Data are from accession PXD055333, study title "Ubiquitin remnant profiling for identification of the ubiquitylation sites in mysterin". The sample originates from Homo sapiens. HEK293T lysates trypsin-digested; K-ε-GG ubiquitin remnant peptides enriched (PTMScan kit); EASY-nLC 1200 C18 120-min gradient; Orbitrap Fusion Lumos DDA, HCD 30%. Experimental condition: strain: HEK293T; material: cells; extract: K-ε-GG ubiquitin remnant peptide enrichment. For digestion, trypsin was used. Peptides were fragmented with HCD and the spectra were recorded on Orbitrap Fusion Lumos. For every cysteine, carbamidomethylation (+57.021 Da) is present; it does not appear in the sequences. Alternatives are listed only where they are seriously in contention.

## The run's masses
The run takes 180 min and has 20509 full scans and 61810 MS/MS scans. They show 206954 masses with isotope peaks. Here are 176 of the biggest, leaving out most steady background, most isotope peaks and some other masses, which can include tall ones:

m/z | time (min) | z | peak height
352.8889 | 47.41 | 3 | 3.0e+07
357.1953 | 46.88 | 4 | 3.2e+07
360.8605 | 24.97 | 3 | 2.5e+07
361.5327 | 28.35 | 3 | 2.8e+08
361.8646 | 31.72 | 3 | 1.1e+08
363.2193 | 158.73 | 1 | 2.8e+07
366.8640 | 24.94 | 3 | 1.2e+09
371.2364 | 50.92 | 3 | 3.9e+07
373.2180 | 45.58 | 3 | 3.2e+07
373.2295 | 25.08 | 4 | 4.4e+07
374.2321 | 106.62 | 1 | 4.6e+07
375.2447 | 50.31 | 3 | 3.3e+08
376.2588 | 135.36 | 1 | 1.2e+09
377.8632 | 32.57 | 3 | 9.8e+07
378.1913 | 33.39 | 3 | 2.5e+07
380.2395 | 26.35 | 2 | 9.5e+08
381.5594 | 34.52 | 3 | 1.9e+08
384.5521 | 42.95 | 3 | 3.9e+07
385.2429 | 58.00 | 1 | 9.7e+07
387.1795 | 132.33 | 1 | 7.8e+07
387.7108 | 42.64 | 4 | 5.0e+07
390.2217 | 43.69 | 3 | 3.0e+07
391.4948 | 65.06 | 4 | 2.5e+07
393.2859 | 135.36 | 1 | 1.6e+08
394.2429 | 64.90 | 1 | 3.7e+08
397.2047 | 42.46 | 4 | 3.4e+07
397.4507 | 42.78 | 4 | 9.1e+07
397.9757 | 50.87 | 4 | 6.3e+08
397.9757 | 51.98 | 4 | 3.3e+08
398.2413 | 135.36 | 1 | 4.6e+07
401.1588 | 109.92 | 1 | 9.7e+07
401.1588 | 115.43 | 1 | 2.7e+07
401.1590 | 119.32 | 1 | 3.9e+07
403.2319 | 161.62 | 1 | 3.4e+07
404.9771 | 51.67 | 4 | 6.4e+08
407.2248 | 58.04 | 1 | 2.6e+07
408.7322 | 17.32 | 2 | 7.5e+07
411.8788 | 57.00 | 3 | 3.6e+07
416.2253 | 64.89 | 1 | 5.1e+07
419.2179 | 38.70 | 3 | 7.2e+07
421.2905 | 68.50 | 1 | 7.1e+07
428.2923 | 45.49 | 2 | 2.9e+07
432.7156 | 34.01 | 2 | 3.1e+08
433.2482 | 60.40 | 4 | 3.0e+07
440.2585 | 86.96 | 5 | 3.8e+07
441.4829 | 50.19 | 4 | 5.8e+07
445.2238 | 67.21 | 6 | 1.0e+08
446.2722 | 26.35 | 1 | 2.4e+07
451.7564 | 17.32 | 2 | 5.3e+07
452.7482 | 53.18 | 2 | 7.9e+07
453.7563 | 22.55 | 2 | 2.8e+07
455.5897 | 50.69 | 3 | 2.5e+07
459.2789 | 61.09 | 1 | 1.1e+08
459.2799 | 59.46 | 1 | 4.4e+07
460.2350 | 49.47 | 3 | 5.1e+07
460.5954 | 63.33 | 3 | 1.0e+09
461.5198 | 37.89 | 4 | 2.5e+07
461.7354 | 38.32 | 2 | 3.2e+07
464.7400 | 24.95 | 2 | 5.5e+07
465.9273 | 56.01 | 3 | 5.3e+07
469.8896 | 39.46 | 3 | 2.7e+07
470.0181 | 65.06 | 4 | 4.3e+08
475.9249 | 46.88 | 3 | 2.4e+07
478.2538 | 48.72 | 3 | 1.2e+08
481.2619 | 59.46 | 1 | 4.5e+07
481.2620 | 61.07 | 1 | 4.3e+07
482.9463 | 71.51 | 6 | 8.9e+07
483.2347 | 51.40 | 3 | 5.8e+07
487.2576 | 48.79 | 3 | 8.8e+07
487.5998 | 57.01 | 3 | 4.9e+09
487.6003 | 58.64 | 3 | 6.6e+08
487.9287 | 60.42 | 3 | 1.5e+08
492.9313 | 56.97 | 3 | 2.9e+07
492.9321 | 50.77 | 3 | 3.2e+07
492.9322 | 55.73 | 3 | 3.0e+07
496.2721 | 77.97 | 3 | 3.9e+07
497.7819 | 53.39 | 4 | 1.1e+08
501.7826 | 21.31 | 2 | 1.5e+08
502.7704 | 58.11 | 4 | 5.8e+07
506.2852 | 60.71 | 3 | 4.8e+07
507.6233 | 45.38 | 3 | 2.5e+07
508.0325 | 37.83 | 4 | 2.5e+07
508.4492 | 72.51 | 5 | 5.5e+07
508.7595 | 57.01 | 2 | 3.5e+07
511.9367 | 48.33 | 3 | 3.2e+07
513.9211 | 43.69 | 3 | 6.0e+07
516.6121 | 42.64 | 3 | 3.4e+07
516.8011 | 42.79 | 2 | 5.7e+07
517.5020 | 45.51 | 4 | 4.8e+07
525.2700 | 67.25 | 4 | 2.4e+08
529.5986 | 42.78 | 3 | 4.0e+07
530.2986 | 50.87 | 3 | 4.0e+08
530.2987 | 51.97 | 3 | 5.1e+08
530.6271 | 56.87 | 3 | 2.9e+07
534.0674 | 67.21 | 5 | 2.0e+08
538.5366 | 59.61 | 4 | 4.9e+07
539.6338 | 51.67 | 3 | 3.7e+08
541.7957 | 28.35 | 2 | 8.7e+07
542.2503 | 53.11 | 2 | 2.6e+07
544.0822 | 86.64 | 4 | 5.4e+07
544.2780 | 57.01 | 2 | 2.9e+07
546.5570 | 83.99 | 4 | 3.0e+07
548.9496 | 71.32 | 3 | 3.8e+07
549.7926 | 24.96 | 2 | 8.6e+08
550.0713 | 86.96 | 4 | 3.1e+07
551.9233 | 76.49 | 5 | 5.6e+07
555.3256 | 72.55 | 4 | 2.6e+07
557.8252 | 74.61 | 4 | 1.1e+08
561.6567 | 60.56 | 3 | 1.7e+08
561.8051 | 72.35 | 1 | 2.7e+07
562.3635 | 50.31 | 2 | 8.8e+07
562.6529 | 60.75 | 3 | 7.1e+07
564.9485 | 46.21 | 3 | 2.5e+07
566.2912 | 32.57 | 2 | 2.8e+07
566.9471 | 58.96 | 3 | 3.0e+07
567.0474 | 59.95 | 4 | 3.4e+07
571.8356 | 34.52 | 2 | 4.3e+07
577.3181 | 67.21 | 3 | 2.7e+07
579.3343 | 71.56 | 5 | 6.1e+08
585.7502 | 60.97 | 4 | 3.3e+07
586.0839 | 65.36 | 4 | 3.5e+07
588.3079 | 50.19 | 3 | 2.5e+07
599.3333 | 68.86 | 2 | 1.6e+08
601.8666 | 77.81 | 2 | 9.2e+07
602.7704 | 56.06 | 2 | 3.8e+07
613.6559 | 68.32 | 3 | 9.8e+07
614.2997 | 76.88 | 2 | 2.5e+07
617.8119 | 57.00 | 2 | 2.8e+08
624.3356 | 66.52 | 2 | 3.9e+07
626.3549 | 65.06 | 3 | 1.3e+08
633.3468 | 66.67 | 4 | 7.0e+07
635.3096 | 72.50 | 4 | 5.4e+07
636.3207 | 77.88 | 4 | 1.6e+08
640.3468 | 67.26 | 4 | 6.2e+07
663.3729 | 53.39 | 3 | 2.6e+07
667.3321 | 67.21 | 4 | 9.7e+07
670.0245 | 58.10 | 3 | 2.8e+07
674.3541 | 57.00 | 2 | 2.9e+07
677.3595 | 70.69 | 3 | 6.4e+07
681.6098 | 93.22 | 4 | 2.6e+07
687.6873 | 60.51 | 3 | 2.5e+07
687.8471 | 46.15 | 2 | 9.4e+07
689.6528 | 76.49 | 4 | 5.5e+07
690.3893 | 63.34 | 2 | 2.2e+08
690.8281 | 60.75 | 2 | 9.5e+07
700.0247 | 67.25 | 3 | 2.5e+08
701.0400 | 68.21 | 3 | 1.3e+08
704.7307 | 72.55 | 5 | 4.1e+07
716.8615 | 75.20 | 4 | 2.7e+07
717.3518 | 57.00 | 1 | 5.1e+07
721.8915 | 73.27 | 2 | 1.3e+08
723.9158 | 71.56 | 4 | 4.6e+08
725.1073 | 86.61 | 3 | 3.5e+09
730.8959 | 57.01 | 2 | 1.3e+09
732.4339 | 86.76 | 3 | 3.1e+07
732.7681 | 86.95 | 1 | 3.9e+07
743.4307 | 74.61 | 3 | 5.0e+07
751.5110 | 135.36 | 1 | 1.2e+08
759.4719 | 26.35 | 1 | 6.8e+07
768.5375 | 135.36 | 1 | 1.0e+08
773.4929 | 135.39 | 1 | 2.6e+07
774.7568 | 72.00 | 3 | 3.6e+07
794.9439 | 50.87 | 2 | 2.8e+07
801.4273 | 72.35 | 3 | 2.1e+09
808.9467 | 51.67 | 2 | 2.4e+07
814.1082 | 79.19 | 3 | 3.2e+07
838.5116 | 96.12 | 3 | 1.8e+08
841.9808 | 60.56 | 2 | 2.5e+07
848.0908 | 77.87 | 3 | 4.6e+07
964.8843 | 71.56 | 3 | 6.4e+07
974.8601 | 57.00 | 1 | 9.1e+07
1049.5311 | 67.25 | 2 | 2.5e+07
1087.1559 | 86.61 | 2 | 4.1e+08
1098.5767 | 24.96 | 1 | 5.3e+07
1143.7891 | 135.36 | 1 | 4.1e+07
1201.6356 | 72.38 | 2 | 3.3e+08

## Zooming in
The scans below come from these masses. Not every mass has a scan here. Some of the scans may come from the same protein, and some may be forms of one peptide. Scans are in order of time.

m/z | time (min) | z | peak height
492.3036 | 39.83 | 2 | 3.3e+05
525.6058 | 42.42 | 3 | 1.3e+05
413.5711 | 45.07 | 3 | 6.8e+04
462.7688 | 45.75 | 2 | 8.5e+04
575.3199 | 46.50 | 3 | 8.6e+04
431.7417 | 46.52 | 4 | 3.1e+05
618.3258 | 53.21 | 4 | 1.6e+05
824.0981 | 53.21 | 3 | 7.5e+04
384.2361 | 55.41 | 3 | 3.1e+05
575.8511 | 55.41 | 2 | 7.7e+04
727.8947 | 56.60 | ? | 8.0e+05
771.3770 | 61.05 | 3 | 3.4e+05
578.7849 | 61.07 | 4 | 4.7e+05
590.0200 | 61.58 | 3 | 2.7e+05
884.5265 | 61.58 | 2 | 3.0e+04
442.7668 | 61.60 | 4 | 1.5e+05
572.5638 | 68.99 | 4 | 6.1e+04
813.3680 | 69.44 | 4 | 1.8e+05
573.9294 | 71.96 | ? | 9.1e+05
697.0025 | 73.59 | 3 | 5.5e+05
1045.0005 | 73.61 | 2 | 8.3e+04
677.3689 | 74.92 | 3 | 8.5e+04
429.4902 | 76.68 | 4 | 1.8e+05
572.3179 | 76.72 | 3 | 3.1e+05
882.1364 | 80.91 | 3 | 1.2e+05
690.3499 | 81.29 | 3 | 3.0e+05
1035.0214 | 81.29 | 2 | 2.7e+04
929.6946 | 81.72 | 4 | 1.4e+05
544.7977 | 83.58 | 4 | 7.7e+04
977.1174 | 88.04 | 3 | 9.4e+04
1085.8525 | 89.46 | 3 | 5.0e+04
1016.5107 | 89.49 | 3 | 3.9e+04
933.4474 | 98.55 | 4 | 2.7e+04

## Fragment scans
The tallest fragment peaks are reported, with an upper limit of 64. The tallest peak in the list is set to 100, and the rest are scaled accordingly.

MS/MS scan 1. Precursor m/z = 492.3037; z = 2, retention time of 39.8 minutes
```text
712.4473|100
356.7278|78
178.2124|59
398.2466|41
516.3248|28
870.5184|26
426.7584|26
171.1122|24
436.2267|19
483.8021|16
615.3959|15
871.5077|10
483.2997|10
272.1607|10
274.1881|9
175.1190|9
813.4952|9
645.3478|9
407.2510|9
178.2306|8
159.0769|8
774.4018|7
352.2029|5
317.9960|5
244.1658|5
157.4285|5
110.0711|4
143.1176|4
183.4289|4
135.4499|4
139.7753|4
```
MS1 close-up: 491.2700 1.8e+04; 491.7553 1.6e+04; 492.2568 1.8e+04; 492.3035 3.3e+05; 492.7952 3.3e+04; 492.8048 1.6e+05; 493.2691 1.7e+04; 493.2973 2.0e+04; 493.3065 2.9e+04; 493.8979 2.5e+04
Best match: IGTPVK[GG]VR
Confidence: almost certain
Close rivals: none in contention
Protein: Heat shock protein 105 kDa (HSPH1, Q92598)
Fragment ions: 143.1176 = a2, 159.0769 = internal GT, 171.1122 = b2, 175.1190 = y1, 244.1658 = a3, 272.1607 = b3, 274.1881 = y2, 356.7278 = y5²⁺, 398.2466 = y6-H2O²⁺, 407.2510 = y6²⁺, 426.7584 = y7-H2O²⁺, 483.2997 = prec-H2O²⁺, 516.3248 = y3, 615.3959 = y4, 712.4473 = y5, 813.4952 = y6, 870.5184 = y7

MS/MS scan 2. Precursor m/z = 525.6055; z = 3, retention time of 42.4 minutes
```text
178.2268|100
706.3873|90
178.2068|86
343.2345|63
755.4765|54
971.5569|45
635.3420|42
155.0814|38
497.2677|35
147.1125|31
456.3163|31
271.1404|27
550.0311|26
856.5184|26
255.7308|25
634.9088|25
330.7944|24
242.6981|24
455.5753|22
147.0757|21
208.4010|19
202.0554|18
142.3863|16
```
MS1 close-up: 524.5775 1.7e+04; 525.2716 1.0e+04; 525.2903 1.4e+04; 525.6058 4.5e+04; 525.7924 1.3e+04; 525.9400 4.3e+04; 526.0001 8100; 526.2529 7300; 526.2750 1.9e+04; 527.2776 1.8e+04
Best match: EASSTQDTGK[GG]LPVK
Confidence: highly likely
Close rivals: none in contention
Protein: Tyrosine-protein kinase CSK (CSK, P41240)
Fragment ions: 147.1125 = y1, 343.2345 = y3, 456.3163 = y4, 635.3420 = y11-H2O²⁺, 755.4765 = y6, 856.5184 = y7, 971.5569 = y8

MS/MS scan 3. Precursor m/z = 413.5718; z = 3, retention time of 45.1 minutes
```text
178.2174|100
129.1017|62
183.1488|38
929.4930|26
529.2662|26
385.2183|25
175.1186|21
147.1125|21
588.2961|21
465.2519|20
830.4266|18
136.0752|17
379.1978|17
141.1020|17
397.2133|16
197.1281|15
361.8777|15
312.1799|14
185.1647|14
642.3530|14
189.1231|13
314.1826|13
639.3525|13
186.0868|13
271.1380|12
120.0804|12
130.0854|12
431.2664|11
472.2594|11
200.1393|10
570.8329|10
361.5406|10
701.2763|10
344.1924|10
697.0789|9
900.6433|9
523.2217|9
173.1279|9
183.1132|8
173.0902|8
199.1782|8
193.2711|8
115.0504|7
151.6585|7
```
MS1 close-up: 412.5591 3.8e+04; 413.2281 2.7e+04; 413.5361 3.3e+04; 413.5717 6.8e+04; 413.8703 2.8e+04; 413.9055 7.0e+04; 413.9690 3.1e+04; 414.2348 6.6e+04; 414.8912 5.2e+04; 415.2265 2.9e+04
Best match: VPIVK[GG]FEHR
Confidence: almost certain
Close rivals: none in contention
Protein: Terminal uridylyltransferase 4 (TUT4, Q5TAX3)
Fragment ions: 120.0804 = immonium F, 175.1186 = y1, 197.1281 = b2, 312.1799 = y2, 465.2519 = y6²⁺, 588.2961 = y4, 830.4266 = y5, 929.4930 = y6

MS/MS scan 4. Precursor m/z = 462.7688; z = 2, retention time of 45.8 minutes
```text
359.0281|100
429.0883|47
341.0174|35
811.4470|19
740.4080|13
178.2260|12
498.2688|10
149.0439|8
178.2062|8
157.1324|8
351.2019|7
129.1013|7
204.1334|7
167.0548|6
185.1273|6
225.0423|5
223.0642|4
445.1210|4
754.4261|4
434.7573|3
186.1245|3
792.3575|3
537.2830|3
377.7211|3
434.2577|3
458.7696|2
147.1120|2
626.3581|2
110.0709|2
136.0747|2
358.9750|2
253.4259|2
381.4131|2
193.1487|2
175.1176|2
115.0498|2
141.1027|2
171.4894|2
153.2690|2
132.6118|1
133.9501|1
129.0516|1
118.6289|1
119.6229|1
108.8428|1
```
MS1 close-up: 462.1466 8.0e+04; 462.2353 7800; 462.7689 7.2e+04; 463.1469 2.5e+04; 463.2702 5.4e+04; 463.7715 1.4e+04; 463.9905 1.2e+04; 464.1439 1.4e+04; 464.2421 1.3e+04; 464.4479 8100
Best match: IAK[GG]FFGK
Confidence: almost certain
Close rivals: none in contention
Protein: Heat shock protein 105 kDa (HSPH1, Q92598)
Fragment ions: 129.1013 = y1-H2O, 147.1120 = y1, 157.1324 = a2, 185.1273 = b2, 186.1245 = y2-H2O, 204.1334 = y2, 351.2019 = y3, 498.2688 = y4, 740.4080 = y5, 811.4470 = y6

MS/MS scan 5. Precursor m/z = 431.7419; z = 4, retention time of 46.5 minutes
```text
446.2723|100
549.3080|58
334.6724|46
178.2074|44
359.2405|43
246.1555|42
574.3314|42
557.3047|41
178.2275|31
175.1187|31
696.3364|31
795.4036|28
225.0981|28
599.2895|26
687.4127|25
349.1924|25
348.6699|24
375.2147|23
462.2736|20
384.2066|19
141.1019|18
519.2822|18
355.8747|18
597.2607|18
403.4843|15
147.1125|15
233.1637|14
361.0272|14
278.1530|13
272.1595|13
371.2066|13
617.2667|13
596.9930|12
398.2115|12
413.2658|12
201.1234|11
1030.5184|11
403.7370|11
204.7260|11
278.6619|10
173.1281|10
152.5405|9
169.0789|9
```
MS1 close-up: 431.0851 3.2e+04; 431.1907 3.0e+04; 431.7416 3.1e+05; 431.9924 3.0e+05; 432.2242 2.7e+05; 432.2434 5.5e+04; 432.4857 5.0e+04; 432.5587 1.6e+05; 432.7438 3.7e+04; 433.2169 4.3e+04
Best match: SHKDEVVK[GG]IQSLAR
Confidence: almost certain
Close rivals: none in contention
Protein: Ras GTPase-activating-like protein IQGAP1 (IQGAP1, P46940)
Fragment ions: 173.1281 = internal SL-CO, 175.1187 = y1, 201.1234 = internal SL, 225.0981 = b2, 246.1555 = y2, 272.1595 = internal SLA, 278.6619 = y5-H2O²⁺, 348.6699 = b6²⁺, 359.2405 = y3, 384.2066 = b9³⁺, 446.2723 = y4, 557.3047 = y5-NH3, 574.3314 = y5, 597.2607 = b5, 687.4127 = y6, 696.3364 = b6, 795.4036 = b7

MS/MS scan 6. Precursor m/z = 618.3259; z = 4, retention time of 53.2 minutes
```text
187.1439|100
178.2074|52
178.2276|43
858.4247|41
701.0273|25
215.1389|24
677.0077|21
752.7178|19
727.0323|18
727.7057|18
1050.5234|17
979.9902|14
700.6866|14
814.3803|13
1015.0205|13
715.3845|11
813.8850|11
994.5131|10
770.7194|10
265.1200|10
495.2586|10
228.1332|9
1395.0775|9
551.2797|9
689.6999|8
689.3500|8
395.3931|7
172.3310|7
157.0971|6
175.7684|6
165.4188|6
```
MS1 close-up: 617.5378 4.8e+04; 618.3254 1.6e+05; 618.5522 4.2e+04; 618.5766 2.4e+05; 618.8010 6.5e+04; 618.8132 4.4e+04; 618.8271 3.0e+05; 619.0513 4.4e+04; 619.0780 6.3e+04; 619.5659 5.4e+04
Best match: TIGVAAK[GG]NQQITHANNTVSNFK
Confidence: highly likely
Close rivals: none in contention
Protein: Heat shock protein 105 kDa (HSPH1, Q92598)
Fragment ions: 157.0971 = internal GV, 187.1439 = a2, 215.1389 = b2, 228.1332 = internal GVA, 495.2586 = y4, 677.0077 = y17³⁺, 700.6866 = y18³⁺, 701.0273 = y18³⁺ isotope, 752.7178 = y20³⁺, 858.4247 = y15²⁺, 979.9902 = b18-NH3²⁺, 994.5131 = y9, 1015.0205 = y17²⁺, 1050.5234 = y18²⁺

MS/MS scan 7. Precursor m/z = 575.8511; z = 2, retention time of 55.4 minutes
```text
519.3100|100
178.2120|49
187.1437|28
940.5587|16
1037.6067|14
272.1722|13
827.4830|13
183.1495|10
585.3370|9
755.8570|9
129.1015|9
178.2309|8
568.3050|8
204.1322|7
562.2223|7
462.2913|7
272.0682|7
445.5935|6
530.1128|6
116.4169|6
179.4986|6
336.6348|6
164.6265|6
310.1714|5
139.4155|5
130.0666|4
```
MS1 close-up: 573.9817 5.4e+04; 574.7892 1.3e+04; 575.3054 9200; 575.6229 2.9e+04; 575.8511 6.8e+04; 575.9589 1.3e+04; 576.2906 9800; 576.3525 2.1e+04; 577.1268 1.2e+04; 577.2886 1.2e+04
Best match: IPLK[GG]DVVPR
Confidence: almost certain
Close rivals: none in contention
Protein: Tyrosine-protein kinase CSK (CSK, P41240)
Fragment ions: 183.1495 = a2, 272.1722 = y2, 519.3100 = y8²⁺, 568.3050 = y5-NH3, 585.3370 = y5, 827.4830 = y6, 940.5587 = y7, 1037.6067 = y8

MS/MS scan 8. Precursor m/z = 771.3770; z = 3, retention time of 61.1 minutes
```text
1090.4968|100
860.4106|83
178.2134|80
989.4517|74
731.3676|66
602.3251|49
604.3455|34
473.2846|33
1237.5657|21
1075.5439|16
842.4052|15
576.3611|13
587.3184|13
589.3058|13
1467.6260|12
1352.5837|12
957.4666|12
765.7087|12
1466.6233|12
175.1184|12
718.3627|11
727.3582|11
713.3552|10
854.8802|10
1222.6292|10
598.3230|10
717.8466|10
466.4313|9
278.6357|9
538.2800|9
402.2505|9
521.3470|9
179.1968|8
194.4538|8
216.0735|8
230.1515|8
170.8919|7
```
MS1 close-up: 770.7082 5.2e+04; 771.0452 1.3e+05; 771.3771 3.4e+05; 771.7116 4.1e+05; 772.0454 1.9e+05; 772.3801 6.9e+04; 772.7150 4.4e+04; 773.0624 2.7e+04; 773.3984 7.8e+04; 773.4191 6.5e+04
Best match: KTFNIK[GG]NDFTEEEEAQVR
Confidence: almost certain
Close rivals: none in contention
Protein: S-phase kinase-associated protein 1 (SKP1, P63208)
Fragment ions: 175.1184 = y1, 230.1515 = b2, 402.2505 = y3, 473.2846 = y4, 538.2800 = b8²⁺, 587.3184 = b5-NH3, 602.3251 = y5, 604.3455 = b5, 713.3552 = y6-H2O, 717.8466 = b11-H2O²⁺, 731.3676 = y6, 765.7087 = prec-NH3³⁺, 842.4052 = y7-H2O, 854.8802 = y13²⁺, 860.4106 = y7, 989.4517 = y8, 1075.5439 = b8, 1090.4968 = y9, 1222.6292 = b9, 1237.5657 = y10, 1352.5837 = y11, 1466.6233 = y12, 1467.6260 = y12 isotope

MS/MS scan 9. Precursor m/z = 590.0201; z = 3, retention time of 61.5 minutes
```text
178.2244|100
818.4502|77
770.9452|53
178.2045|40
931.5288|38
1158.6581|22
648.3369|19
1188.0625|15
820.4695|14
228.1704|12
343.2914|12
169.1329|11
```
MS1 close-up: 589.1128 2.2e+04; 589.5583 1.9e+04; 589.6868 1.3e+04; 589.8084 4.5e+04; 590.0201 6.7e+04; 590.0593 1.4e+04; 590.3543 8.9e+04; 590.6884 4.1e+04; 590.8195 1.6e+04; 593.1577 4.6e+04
Best match: KVPVSVNLLSK[GG]NLSR
Confidence: highly likely
Close rivals: none in contention
Protein: Ribosomal L1 domain-containing protein 1 (RSL1D1, O76021)
Fragment ions: 228.1704 = b2, 770.9452 = y13²⁺, 818.4502 = y6, 820.4695 = y14²⁺, 931.5288 = y7, 1158.6581 = y9

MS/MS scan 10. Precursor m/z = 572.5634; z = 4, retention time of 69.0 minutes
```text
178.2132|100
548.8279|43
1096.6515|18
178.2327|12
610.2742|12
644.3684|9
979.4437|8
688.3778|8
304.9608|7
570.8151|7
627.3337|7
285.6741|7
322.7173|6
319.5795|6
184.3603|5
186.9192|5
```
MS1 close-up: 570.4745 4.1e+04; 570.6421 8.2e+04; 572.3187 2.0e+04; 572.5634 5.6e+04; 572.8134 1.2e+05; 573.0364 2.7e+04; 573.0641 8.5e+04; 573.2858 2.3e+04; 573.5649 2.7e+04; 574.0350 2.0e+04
Best match: EKENLSYDLVPLK[GG]NGGVGIK
Confidence: about even
Close rivals: EKENLSYDLVPLKNGGVGIK[GG] (less likely)
These differ only in where the modification sits.
Protein: Heat shock protein 105 kDa (HSPH1, Q92598), if the peptide is right
Fragment ions, assuming the first: 548.8279 = y10²⁺, 627.3337 = y7-NH3, 644.3684 = y7, 979.4437 = b8, 1096.6515 = y10

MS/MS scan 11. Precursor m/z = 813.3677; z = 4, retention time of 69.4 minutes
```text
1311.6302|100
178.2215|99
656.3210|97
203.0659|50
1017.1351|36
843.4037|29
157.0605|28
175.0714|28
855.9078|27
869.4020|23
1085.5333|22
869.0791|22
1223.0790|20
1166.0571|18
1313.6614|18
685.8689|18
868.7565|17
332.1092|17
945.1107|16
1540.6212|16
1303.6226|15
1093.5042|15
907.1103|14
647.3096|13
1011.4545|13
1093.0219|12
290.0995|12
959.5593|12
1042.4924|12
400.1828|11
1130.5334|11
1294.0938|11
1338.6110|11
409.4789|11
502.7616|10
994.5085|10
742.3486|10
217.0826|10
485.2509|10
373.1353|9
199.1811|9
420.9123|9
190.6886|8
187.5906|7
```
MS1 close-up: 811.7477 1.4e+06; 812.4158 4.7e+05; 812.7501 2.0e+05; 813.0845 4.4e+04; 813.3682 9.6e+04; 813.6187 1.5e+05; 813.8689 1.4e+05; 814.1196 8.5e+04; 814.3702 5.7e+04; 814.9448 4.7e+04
Best match: SDSEDICLFTKDEPNSTPEK[GG]TEQFYR
Confidence: highly likely
Close rivals: none in contention
Protein: Ribosomal L1 domain-containing protein 1 (RSL1D1, O76021)
Fragment ions: 175.0714 = a2, 203.0659 = b2, 217.0826 = internal SE, 290.0995 = b3, 332.1092 = internal DSE, 400.1828 = internal PNST, 485.2509 = y3, 647.3096 = y9-H2O²⁺, 656.3210 = y9²⁺, 742.3486 = y5, 843.4037 = y6, 855.9078 = y13²⁺, 868.7565 = y20³⁺, 1085.5333 = y7, 1166.0571 = y18²⁺, 1294.0938 = y20-NH3²⁺, 1311.6302 = y9, 1540.6212 = b13

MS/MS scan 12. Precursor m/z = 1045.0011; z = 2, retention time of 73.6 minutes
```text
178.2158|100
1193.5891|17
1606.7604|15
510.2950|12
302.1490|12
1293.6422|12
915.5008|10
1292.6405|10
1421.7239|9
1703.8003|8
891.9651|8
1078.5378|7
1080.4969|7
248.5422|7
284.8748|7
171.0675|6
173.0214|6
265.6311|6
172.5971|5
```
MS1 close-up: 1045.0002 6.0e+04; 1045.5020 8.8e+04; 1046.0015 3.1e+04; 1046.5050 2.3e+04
Best match: ATFYGEQVDYYK[GG]SYIK
Confidence: highly likely
Close rivals: none in contention
Protein: Ras GTPase-activating-like protein IQGAP1 (IQGAP1, P46940)
Fragment ions: 302.1490 = b3-H2O, 510.2950 = y4, 915.5008 = y6, 1078.5378 = y7, 1193.5891 = y8, 1292.6405 = y9, 1293.6422 = y9 isotope, 1606.7604 = y12

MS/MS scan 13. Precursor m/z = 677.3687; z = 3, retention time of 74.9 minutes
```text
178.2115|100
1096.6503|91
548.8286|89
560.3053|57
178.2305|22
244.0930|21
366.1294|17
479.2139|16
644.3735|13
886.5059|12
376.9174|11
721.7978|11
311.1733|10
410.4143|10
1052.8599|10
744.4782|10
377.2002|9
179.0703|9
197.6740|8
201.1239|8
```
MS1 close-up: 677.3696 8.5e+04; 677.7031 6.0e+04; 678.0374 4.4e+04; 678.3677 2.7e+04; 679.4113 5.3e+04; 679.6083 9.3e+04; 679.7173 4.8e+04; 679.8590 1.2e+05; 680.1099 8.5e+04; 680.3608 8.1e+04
Best match: ENLSYDLVPLK[GG]NGGVGIK
Confidence: about even
Close rivals: none in contention
Protein: Heat shock protein 105 kDa (HSPH1, Q92598), if the peptide is right
Fragment ions: 201.1239 = internal LS, 244.0930 = b2, 366.1294 = internal SYD, 479.2139 = internal LSYD, 548.8286 = y10²⁺, 644.3735 = y7, 886.5059 = y8, 1096.6503 = y10

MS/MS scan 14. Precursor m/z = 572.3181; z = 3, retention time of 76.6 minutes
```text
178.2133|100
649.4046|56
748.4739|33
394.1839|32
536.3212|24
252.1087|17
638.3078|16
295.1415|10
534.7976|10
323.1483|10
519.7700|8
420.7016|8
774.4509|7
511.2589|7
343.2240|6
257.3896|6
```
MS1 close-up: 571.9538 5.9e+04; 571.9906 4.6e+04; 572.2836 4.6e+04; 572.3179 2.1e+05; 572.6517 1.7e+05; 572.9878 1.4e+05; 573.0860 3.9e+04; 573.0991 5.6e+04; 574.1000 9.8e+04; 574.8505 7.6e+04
Best match: NHAAPFSK[GG]VLTFLR
Confidence: almost certain
Close rivals: none in contention
Protein: Heat shock protein 105 kDa (HSPH1, Q92598)
Fragment ions: 252.1087 = b2, 323.1483 = b3, 394.1839 = b4, 536.3212 = y4, 638.3078 = b6, 649.4046 = y5, 748.4739 = y6

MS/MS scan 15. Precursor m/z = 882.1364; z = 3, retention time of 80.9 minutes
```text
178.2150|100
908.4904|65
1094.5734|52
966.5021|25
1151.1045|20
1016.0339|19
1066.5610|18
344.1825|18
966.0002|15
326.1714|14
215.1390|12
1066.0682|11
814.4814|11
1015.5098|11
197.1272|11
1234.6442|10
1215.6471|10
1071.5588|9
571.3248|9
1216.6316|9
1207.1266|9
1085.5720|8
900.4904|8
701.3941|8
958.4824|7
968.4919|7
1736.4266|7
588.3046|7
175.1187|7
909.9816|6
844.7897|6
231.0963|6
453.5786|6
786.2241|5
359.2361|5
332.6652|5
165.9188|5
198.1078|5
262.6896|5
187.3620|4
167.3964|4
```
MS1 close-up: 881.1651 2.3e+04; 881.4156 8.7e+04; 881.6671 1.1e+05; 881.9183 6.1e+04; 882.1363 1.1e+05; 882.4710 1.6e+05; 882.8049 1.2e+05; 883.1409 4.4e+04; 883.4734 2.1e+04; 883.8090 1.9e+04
Best match: LTELGTVDPK[GG]NKYQELINDIAR
Confidence: more likely than not
Close rivals: LTELGTVDPKNK[GG]YQELINDIAR (less likely)
These differ only in where the modification sits.
Protein: Ras GTPase-activating-like protein IQGAP1 (IQGAP1, P46940)
Fragment ions, assuming the first: 175.1187 = y1, 197.1272 = b2-H2O, 215.1390 = b2, 231.0963 = internal TE, 326.1714 = b3-H2O, 344.1825 = b3, 359.2361 = y3, 588.3046 = y5, 701.3941 = y6, 814.4814 = y7, 908.4904 = y14²⁺, 966.0002 = y15²⁺, 966.5021 = y15²⁺ isotope, 1066.0682 = y17²⁺, 1066.5610 = y17²⁺ isotope, 1085.5720 = y18-H2O²⁺, 1094.5734 = y18²⁺, 1151.1045 = y19²⁺, 1207.1266 = y20-NH3²⁺, 1215.6471 = y20²⁺, 1216.6316 = y10-H2O, 1234.6442 = y10

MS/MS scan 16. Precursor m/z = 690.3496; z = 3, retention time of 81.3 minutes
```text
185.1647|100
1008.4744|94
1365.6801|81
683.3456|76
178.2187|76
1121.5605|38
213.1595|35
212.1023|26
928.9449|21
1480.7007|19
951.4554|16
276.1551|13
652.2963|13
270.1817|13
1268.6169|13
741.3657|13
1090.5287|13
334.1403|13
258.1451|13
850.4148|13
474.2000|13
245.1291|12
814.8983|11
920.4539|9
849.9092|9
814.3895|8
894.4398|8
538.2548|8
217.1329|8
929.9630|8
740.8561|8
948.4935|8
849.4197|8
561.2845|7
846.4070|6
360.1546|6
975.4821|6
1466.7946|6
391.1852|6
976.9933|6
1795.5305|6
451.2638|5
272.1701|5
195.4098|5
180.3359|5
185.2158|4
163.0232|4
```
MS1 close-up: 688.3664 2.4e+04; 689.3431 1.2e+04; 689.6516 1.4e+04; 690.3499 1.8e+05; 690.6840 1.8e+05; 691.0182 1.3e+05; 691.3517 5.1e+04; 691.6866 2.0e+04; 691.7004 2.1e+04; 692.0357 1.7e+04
Best match: VLGTAFDPFLGGK[GG]NFDEK
Confidence: almost certain
Close rivals: none in contention
Protein: Heat shock protein 105 kDa (HSPH1, Q92598)
Fragment ions: 185.1647 = a2, 213.1595 = b2, 217.1329 = internal PF-CO, 245.1291 = internal PF, 258.1451 = y2-H2O, 270.1817 = b3, 276.1551 = y2, 334.1403 = internal AFD, 360.1546 = internal FDP, 391.1852 = y3, 538.2548 = y4, 561.2845 = y9²⁺, 652.2963 = y5, 683.3456 = y11²⁺, 740.8561 = y12²⁺, 814.3895 = y13²⁺, 814.8983 = y13²⁺ isotope, 849.9092 = y14²⁺, 850.4148 = y14²⁺ isotope, 894.4398 = y6, 928.9449 = y16²⁺, 948.4935 = b9, 951.4554 = y7, 1008.4744 = y8, 1121.5605 = y9, 1268.6169 = y10, 1365.6801 = y11, 1480.7007 = y12

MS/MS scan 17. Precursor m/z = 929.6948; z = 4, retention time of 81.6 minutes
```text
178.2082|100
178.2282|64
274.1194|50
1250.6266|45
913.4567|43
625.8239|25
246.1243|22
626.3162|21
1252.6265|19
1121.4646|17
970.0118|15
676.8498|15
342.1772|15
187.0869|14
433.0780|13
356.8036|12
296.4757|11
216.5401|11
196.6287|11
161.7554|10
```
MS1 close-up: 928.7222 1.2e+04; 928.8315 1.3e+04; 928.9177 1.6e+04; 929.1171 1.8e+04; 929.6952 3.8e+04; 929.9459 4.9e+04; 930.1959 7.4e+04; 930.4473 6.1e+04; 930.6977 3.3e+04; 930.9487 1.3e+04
Best match: SWVNQMESQTGEASK[GG]LPYDVTPEQALAHEEVK
Confidence: about even
Close rivals: none in contention
Protein: Ras GTPase-activating-like protein IQGAP1 (IQGAP1, P46940), if the peptide is right
Fragment ions: 246.1243 = a2, 274.1194 = b2, 342.1772 = internal VNQ, 625.8239 = y11²⁺, 913.4567 = y16²⁺, 970.0118 = y17²⁺, 1250.6266 = y11

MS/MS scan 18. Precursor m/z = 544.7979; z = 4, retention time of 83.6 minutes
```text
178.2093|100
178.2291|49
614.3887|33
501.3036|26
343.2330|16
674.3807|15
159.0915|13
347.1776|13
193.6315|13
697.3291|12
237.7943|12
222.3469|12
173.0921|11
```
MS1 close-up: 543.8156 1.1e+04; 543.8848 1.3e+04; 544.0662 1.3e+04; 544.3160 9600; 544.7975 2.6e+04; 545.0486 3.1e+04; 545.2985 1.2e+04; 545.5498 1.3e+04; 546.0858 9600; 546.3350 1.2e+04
Best match: QAYVDKLEELMK[GG]IGTPVK
Confidence: less likely
Close rivals: QAYVDK[GG]LEELMKIGTPVK (less likely)
These differ only in where the modification sits.
Protein: Heat shock protein 105 kDa (HSPH1, Q92598), if the peptide is right
Fragment ions, assuming the first: 343.2330 = y3, 501.3036 = y5, 614.3887 = y6

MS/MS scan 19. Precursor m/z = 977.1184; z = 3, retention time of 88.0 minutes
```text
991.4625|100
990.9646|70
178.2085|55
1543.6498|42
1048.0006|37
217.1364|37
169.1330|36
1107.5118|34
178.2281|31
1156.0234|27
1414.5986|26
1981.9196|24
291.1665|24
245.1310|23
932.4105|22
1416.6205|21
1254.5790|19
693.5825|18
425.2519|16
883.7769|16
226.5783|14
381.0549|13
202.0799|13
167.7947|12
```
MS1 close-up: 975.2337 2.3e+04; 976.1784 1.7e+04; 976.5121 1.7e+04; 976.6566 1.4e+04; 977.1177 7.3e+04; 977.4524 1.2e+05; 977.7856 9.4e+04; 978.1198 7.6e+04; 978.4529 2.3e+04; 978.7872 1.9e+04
Best match: LMSSNSTDLPLNIECFMNDK[GG]DVSGK
Confidence: highly likely
Close rivals: none in contention
Protein: Heat shock protein 105 kDa (HSPH1, Q92598)
Fragment ions: 217.1364 = a2, 245.1310 = b2, 291.1665 = y3, 932.4105 = b9-NH3, 990.9646 = y16²⁺, 991.4625 = y16²⁺ isotope, 1107.5118 = y9, 1254.5790 = y10, 1414.5986 = y11, 1543.6498 = y12

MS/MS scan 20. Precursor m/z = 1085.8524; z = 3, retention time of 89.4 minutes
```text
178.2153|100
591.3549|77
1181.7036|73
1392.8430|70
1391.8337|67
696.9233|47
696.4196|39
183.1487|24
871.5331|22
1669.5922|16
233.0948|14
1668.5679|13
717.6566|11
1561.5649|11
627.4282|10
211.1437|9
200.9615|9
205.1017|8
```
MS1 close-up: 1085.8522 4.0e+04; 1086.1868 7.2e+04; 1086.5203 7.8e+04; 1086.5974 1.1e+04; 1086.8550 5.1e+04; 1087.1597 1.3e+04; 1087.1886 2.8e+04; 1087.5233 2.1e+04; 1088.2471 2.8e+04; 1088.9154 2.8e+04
Best match: TMLEDLGM[Oxidation]DDEGDDDPVPLPNVNAAILK[GG]K
Confidence: less likely
Close rivals: TMLEDLGM[Oxidation]DDEGDDDPVPLPNVNAAILKK[GG] (less likely)
These differ only in where the modification sits.
Protein: S-phase kinase-associated protein 1 (SKP1, P63208), if the peptide is right
Fragment ions, assuming the first: 183.1487 = internal PL-CO, 205.1017 = a2, 211.1437 = internal PL, 233.0948 = b2, 591.3549 = y10²⁺, 696.4196 = y12²⁺, 696.9233 = y12²⁺ isotope, 871.5331 = y7, 1181.7036 = y10, 1391.8337 = y12, 1392.8430 = y12 isotope

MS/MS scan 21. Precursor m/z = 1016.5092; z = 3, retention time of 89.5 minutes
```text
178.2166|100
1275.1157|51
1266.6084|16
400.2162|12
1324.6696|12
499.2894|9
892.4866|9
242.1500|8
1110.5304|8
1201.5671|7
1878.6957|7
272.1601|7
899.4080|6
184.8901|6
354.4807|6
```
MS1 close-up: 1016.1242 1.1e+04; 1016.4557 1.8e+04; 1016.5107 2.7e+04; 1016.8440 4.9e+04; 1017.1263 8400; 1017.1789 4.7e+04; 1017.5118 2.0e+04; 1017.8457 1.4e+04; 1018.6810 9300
Best match: SAIQVPTDLAQK[GG]FADTHSMPLFETSAK
Confidence: about even
Close rivals: none in contention
Protein: Ras-related protein Rab-33B (RAB33B, Q9H082), if the peptide is right
Fragment ions: 242.1500 = internal IQ, 272.1601 = b3, 400.2162 = b4, 499.2894 = b5, 892.4866 = y8, 1110.5304 = y10, 1266.6084 = y22-NH3²⁺, 1275.1157 = y22²⁺, 1324.6696 = y23²⁺

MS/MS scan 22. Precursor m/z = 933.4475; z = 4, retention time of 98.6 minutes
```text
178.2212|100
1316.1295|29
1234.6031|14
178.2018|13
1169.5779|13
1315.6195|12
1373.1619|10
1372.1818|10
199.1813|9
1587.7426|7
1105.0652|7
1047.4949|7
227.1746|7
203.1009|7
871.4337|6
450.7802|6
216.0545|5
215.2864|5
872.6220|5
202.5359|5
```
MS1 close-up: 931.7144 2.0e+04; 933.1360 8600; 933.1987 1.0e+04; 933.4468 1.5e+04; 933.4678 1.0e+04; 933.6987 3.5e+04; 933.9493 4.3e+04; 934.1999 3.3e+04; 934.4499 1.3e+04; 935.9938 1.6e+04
Best match: LLTETEDWLYEEGEDQAKQAYVDK[GG]LEELMK
Confidence: less likely
Close rivals: LLTETEDWLYEEGEDQAK[GG]QAYVDKLEELMK (less likely)
These differ only in where the modification sits.
Protein: Heat shock protein 105 kDa (HSPH1, Q92598), if the peptide is right
Fragment ions, assuming the first: 199.1813 = a2, 227.1746 = b2, 1105.0652 = y18²⁺, 1169.5779 = y19²⁺, 1315.6195 = y21²⁺, 1316.1295 = y21²⁺ isotope, 1372.1818 = y22²⁺

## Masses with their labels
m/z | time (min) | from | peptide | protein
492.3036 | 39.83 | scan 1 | IGTPVK[GG]VR | HSPH1
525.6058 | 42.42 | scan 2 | EASSTQDTGK[GG]LPVK | CSK
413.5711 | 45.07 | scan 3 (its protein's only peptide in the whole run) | VPIVK[GG]FEHR | TUT4 (rests on one peptide)
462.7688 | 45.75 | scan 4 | IAK[GG]FFGK | HSPH1
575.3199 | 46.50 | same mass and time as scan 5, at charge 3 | SHKDEVVK[GG]IQSLAR | IQGAP1
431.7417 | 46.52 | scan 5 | SHKDEVVK[GG]IQSLAR | IQGAP1
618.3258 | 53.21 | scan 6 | TIGVAAK[GG]NQQITHANNTVSNFK | HSPH1
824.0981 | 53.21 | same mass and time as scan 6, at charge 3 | TIGVAAK[GG]NQQITHANNTVSNFK | HSPH1
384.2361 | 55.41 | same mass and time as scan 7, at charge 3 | IPLK[GG]DVVPR | CSK
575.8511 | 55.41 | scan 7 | IPLK[GG]DVVPR | CSK
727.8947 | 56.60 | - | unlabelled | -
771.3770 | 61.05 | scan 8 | KTFNIK[GG]NDFTEEEEAQVR | SKP1
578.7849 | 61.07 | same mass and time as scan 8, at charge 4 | KTFNIK[GG]NDFTEEEEAQVR | SKP1
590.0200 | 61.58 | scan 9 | KVPVSVNLLSK[GG]NLSR | RSL1D1
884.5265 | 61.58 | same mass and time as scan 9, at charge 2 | KVPVSVNLLSK[GG]NLSR | RSL1D1
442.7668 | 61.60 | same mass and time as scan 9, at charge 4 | KVPVSVNLLSK[GG]NLSR | RSL1D1
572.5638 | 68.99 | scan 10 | EKENLSYDLVPLK[GG]NGGVGIK (uncertain) | HSPH1, if the peptide is right
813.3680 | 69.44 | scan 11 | SDSEDICLFTKDEPNSTPEK[GG]TEQFYR | RSL1D1
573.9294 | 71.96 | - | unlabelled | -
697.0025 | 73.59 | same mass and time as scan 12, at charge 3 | ATFYGEQVDYYK[GG]SYIK | IQGAP1
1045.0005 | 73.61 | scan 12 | ATFYGEQVDYYK[GG]SYIK | IQGAP1
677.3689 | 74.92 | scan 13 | ENLSYDLVPLK[GG]NGGVGIK (uncertain) | HSPH1, if the peptide is right
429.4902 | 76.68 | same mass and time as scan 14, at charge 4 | NHAAPFSK[GG]VLTFLR | HSPH1
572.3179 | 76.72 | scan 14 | NHAAPFSK[GG]VLTFLR | HSPH1
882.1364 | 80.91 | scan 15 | LTELGTVDPK[GG]NKYQELINDIAR (site uncertain) | IQGAP1
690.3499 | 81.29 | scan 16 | VLGTAFDPFLGGK[GG]NFDEK | HSPH1
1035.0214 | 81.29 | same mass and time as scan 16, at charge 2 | VLGTAFDPFLGGK[GG]NFDEK | HSPH1
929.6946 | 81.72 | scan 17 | SWVNQMESQTGEASK[GG]LPYDVTPEQALAHEEVK (uncertain) | IQGAP1, if the peptide is right
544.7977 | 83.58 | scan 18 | QAYVDKLEELMK[GG]IGTPVK (only a guess) | HSPH1, if the peptide is right
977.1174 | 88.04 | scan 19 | LMSSNSTDLPLNIECFMNDK[GG]DVSGK | HSPH1
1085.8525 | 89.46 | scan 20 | TMLEDLGM[Oxidation]DDEGDDDPVPLPNVNAAILK[GG]K (only a guess) | SKP1, if the peptide is right
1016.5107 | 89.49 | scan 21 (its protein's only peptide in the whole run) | SAIQVPTDLAQK[GG]FADTHSMPLFETSAK (uncertain) | RAB33B, if the peptide is right (rests on one peptide)
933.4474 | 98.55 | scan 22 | LLTETEDWLYEEGEDQAKQAYVDK[GG]LEELMK (only a guess) | HSPH1, if the peptide is right

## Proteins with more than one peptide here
- Scans 1, 4, 6, 14, 16 and 19: 6 peptides of Heat shock protein 105 kDa (HSPH1, Q92598). These scans cover residues 47-68, 222-239, 276-300, 354-360, 423-436 and 698-705 of its 858 residues. Scans 10, 13, 18 and 22 may belong here too.
- Scans 2 and 7: 2 peptides of Tyrosine-protein kinase CSK (CSK, P41240). These scans cover residues 338-351 and 390-398 of its 450 residues.
- Scans 5, 12 and 15: 3 peptides of Ras GTPase-activating-like protein IQGAP1 (IQGAP1, P46940). These scans cover residues 804-817, 1466-1487 and 1517-1532 of its 1657 residues. Scan 17 may belong here too.
- Scans 9 and 11: 2 peptides of Ribosomal L1 domain-containing protein 1 (RSL1D1, O76021). These scans cover residues 90-115 and 178-192 of its 490 residues.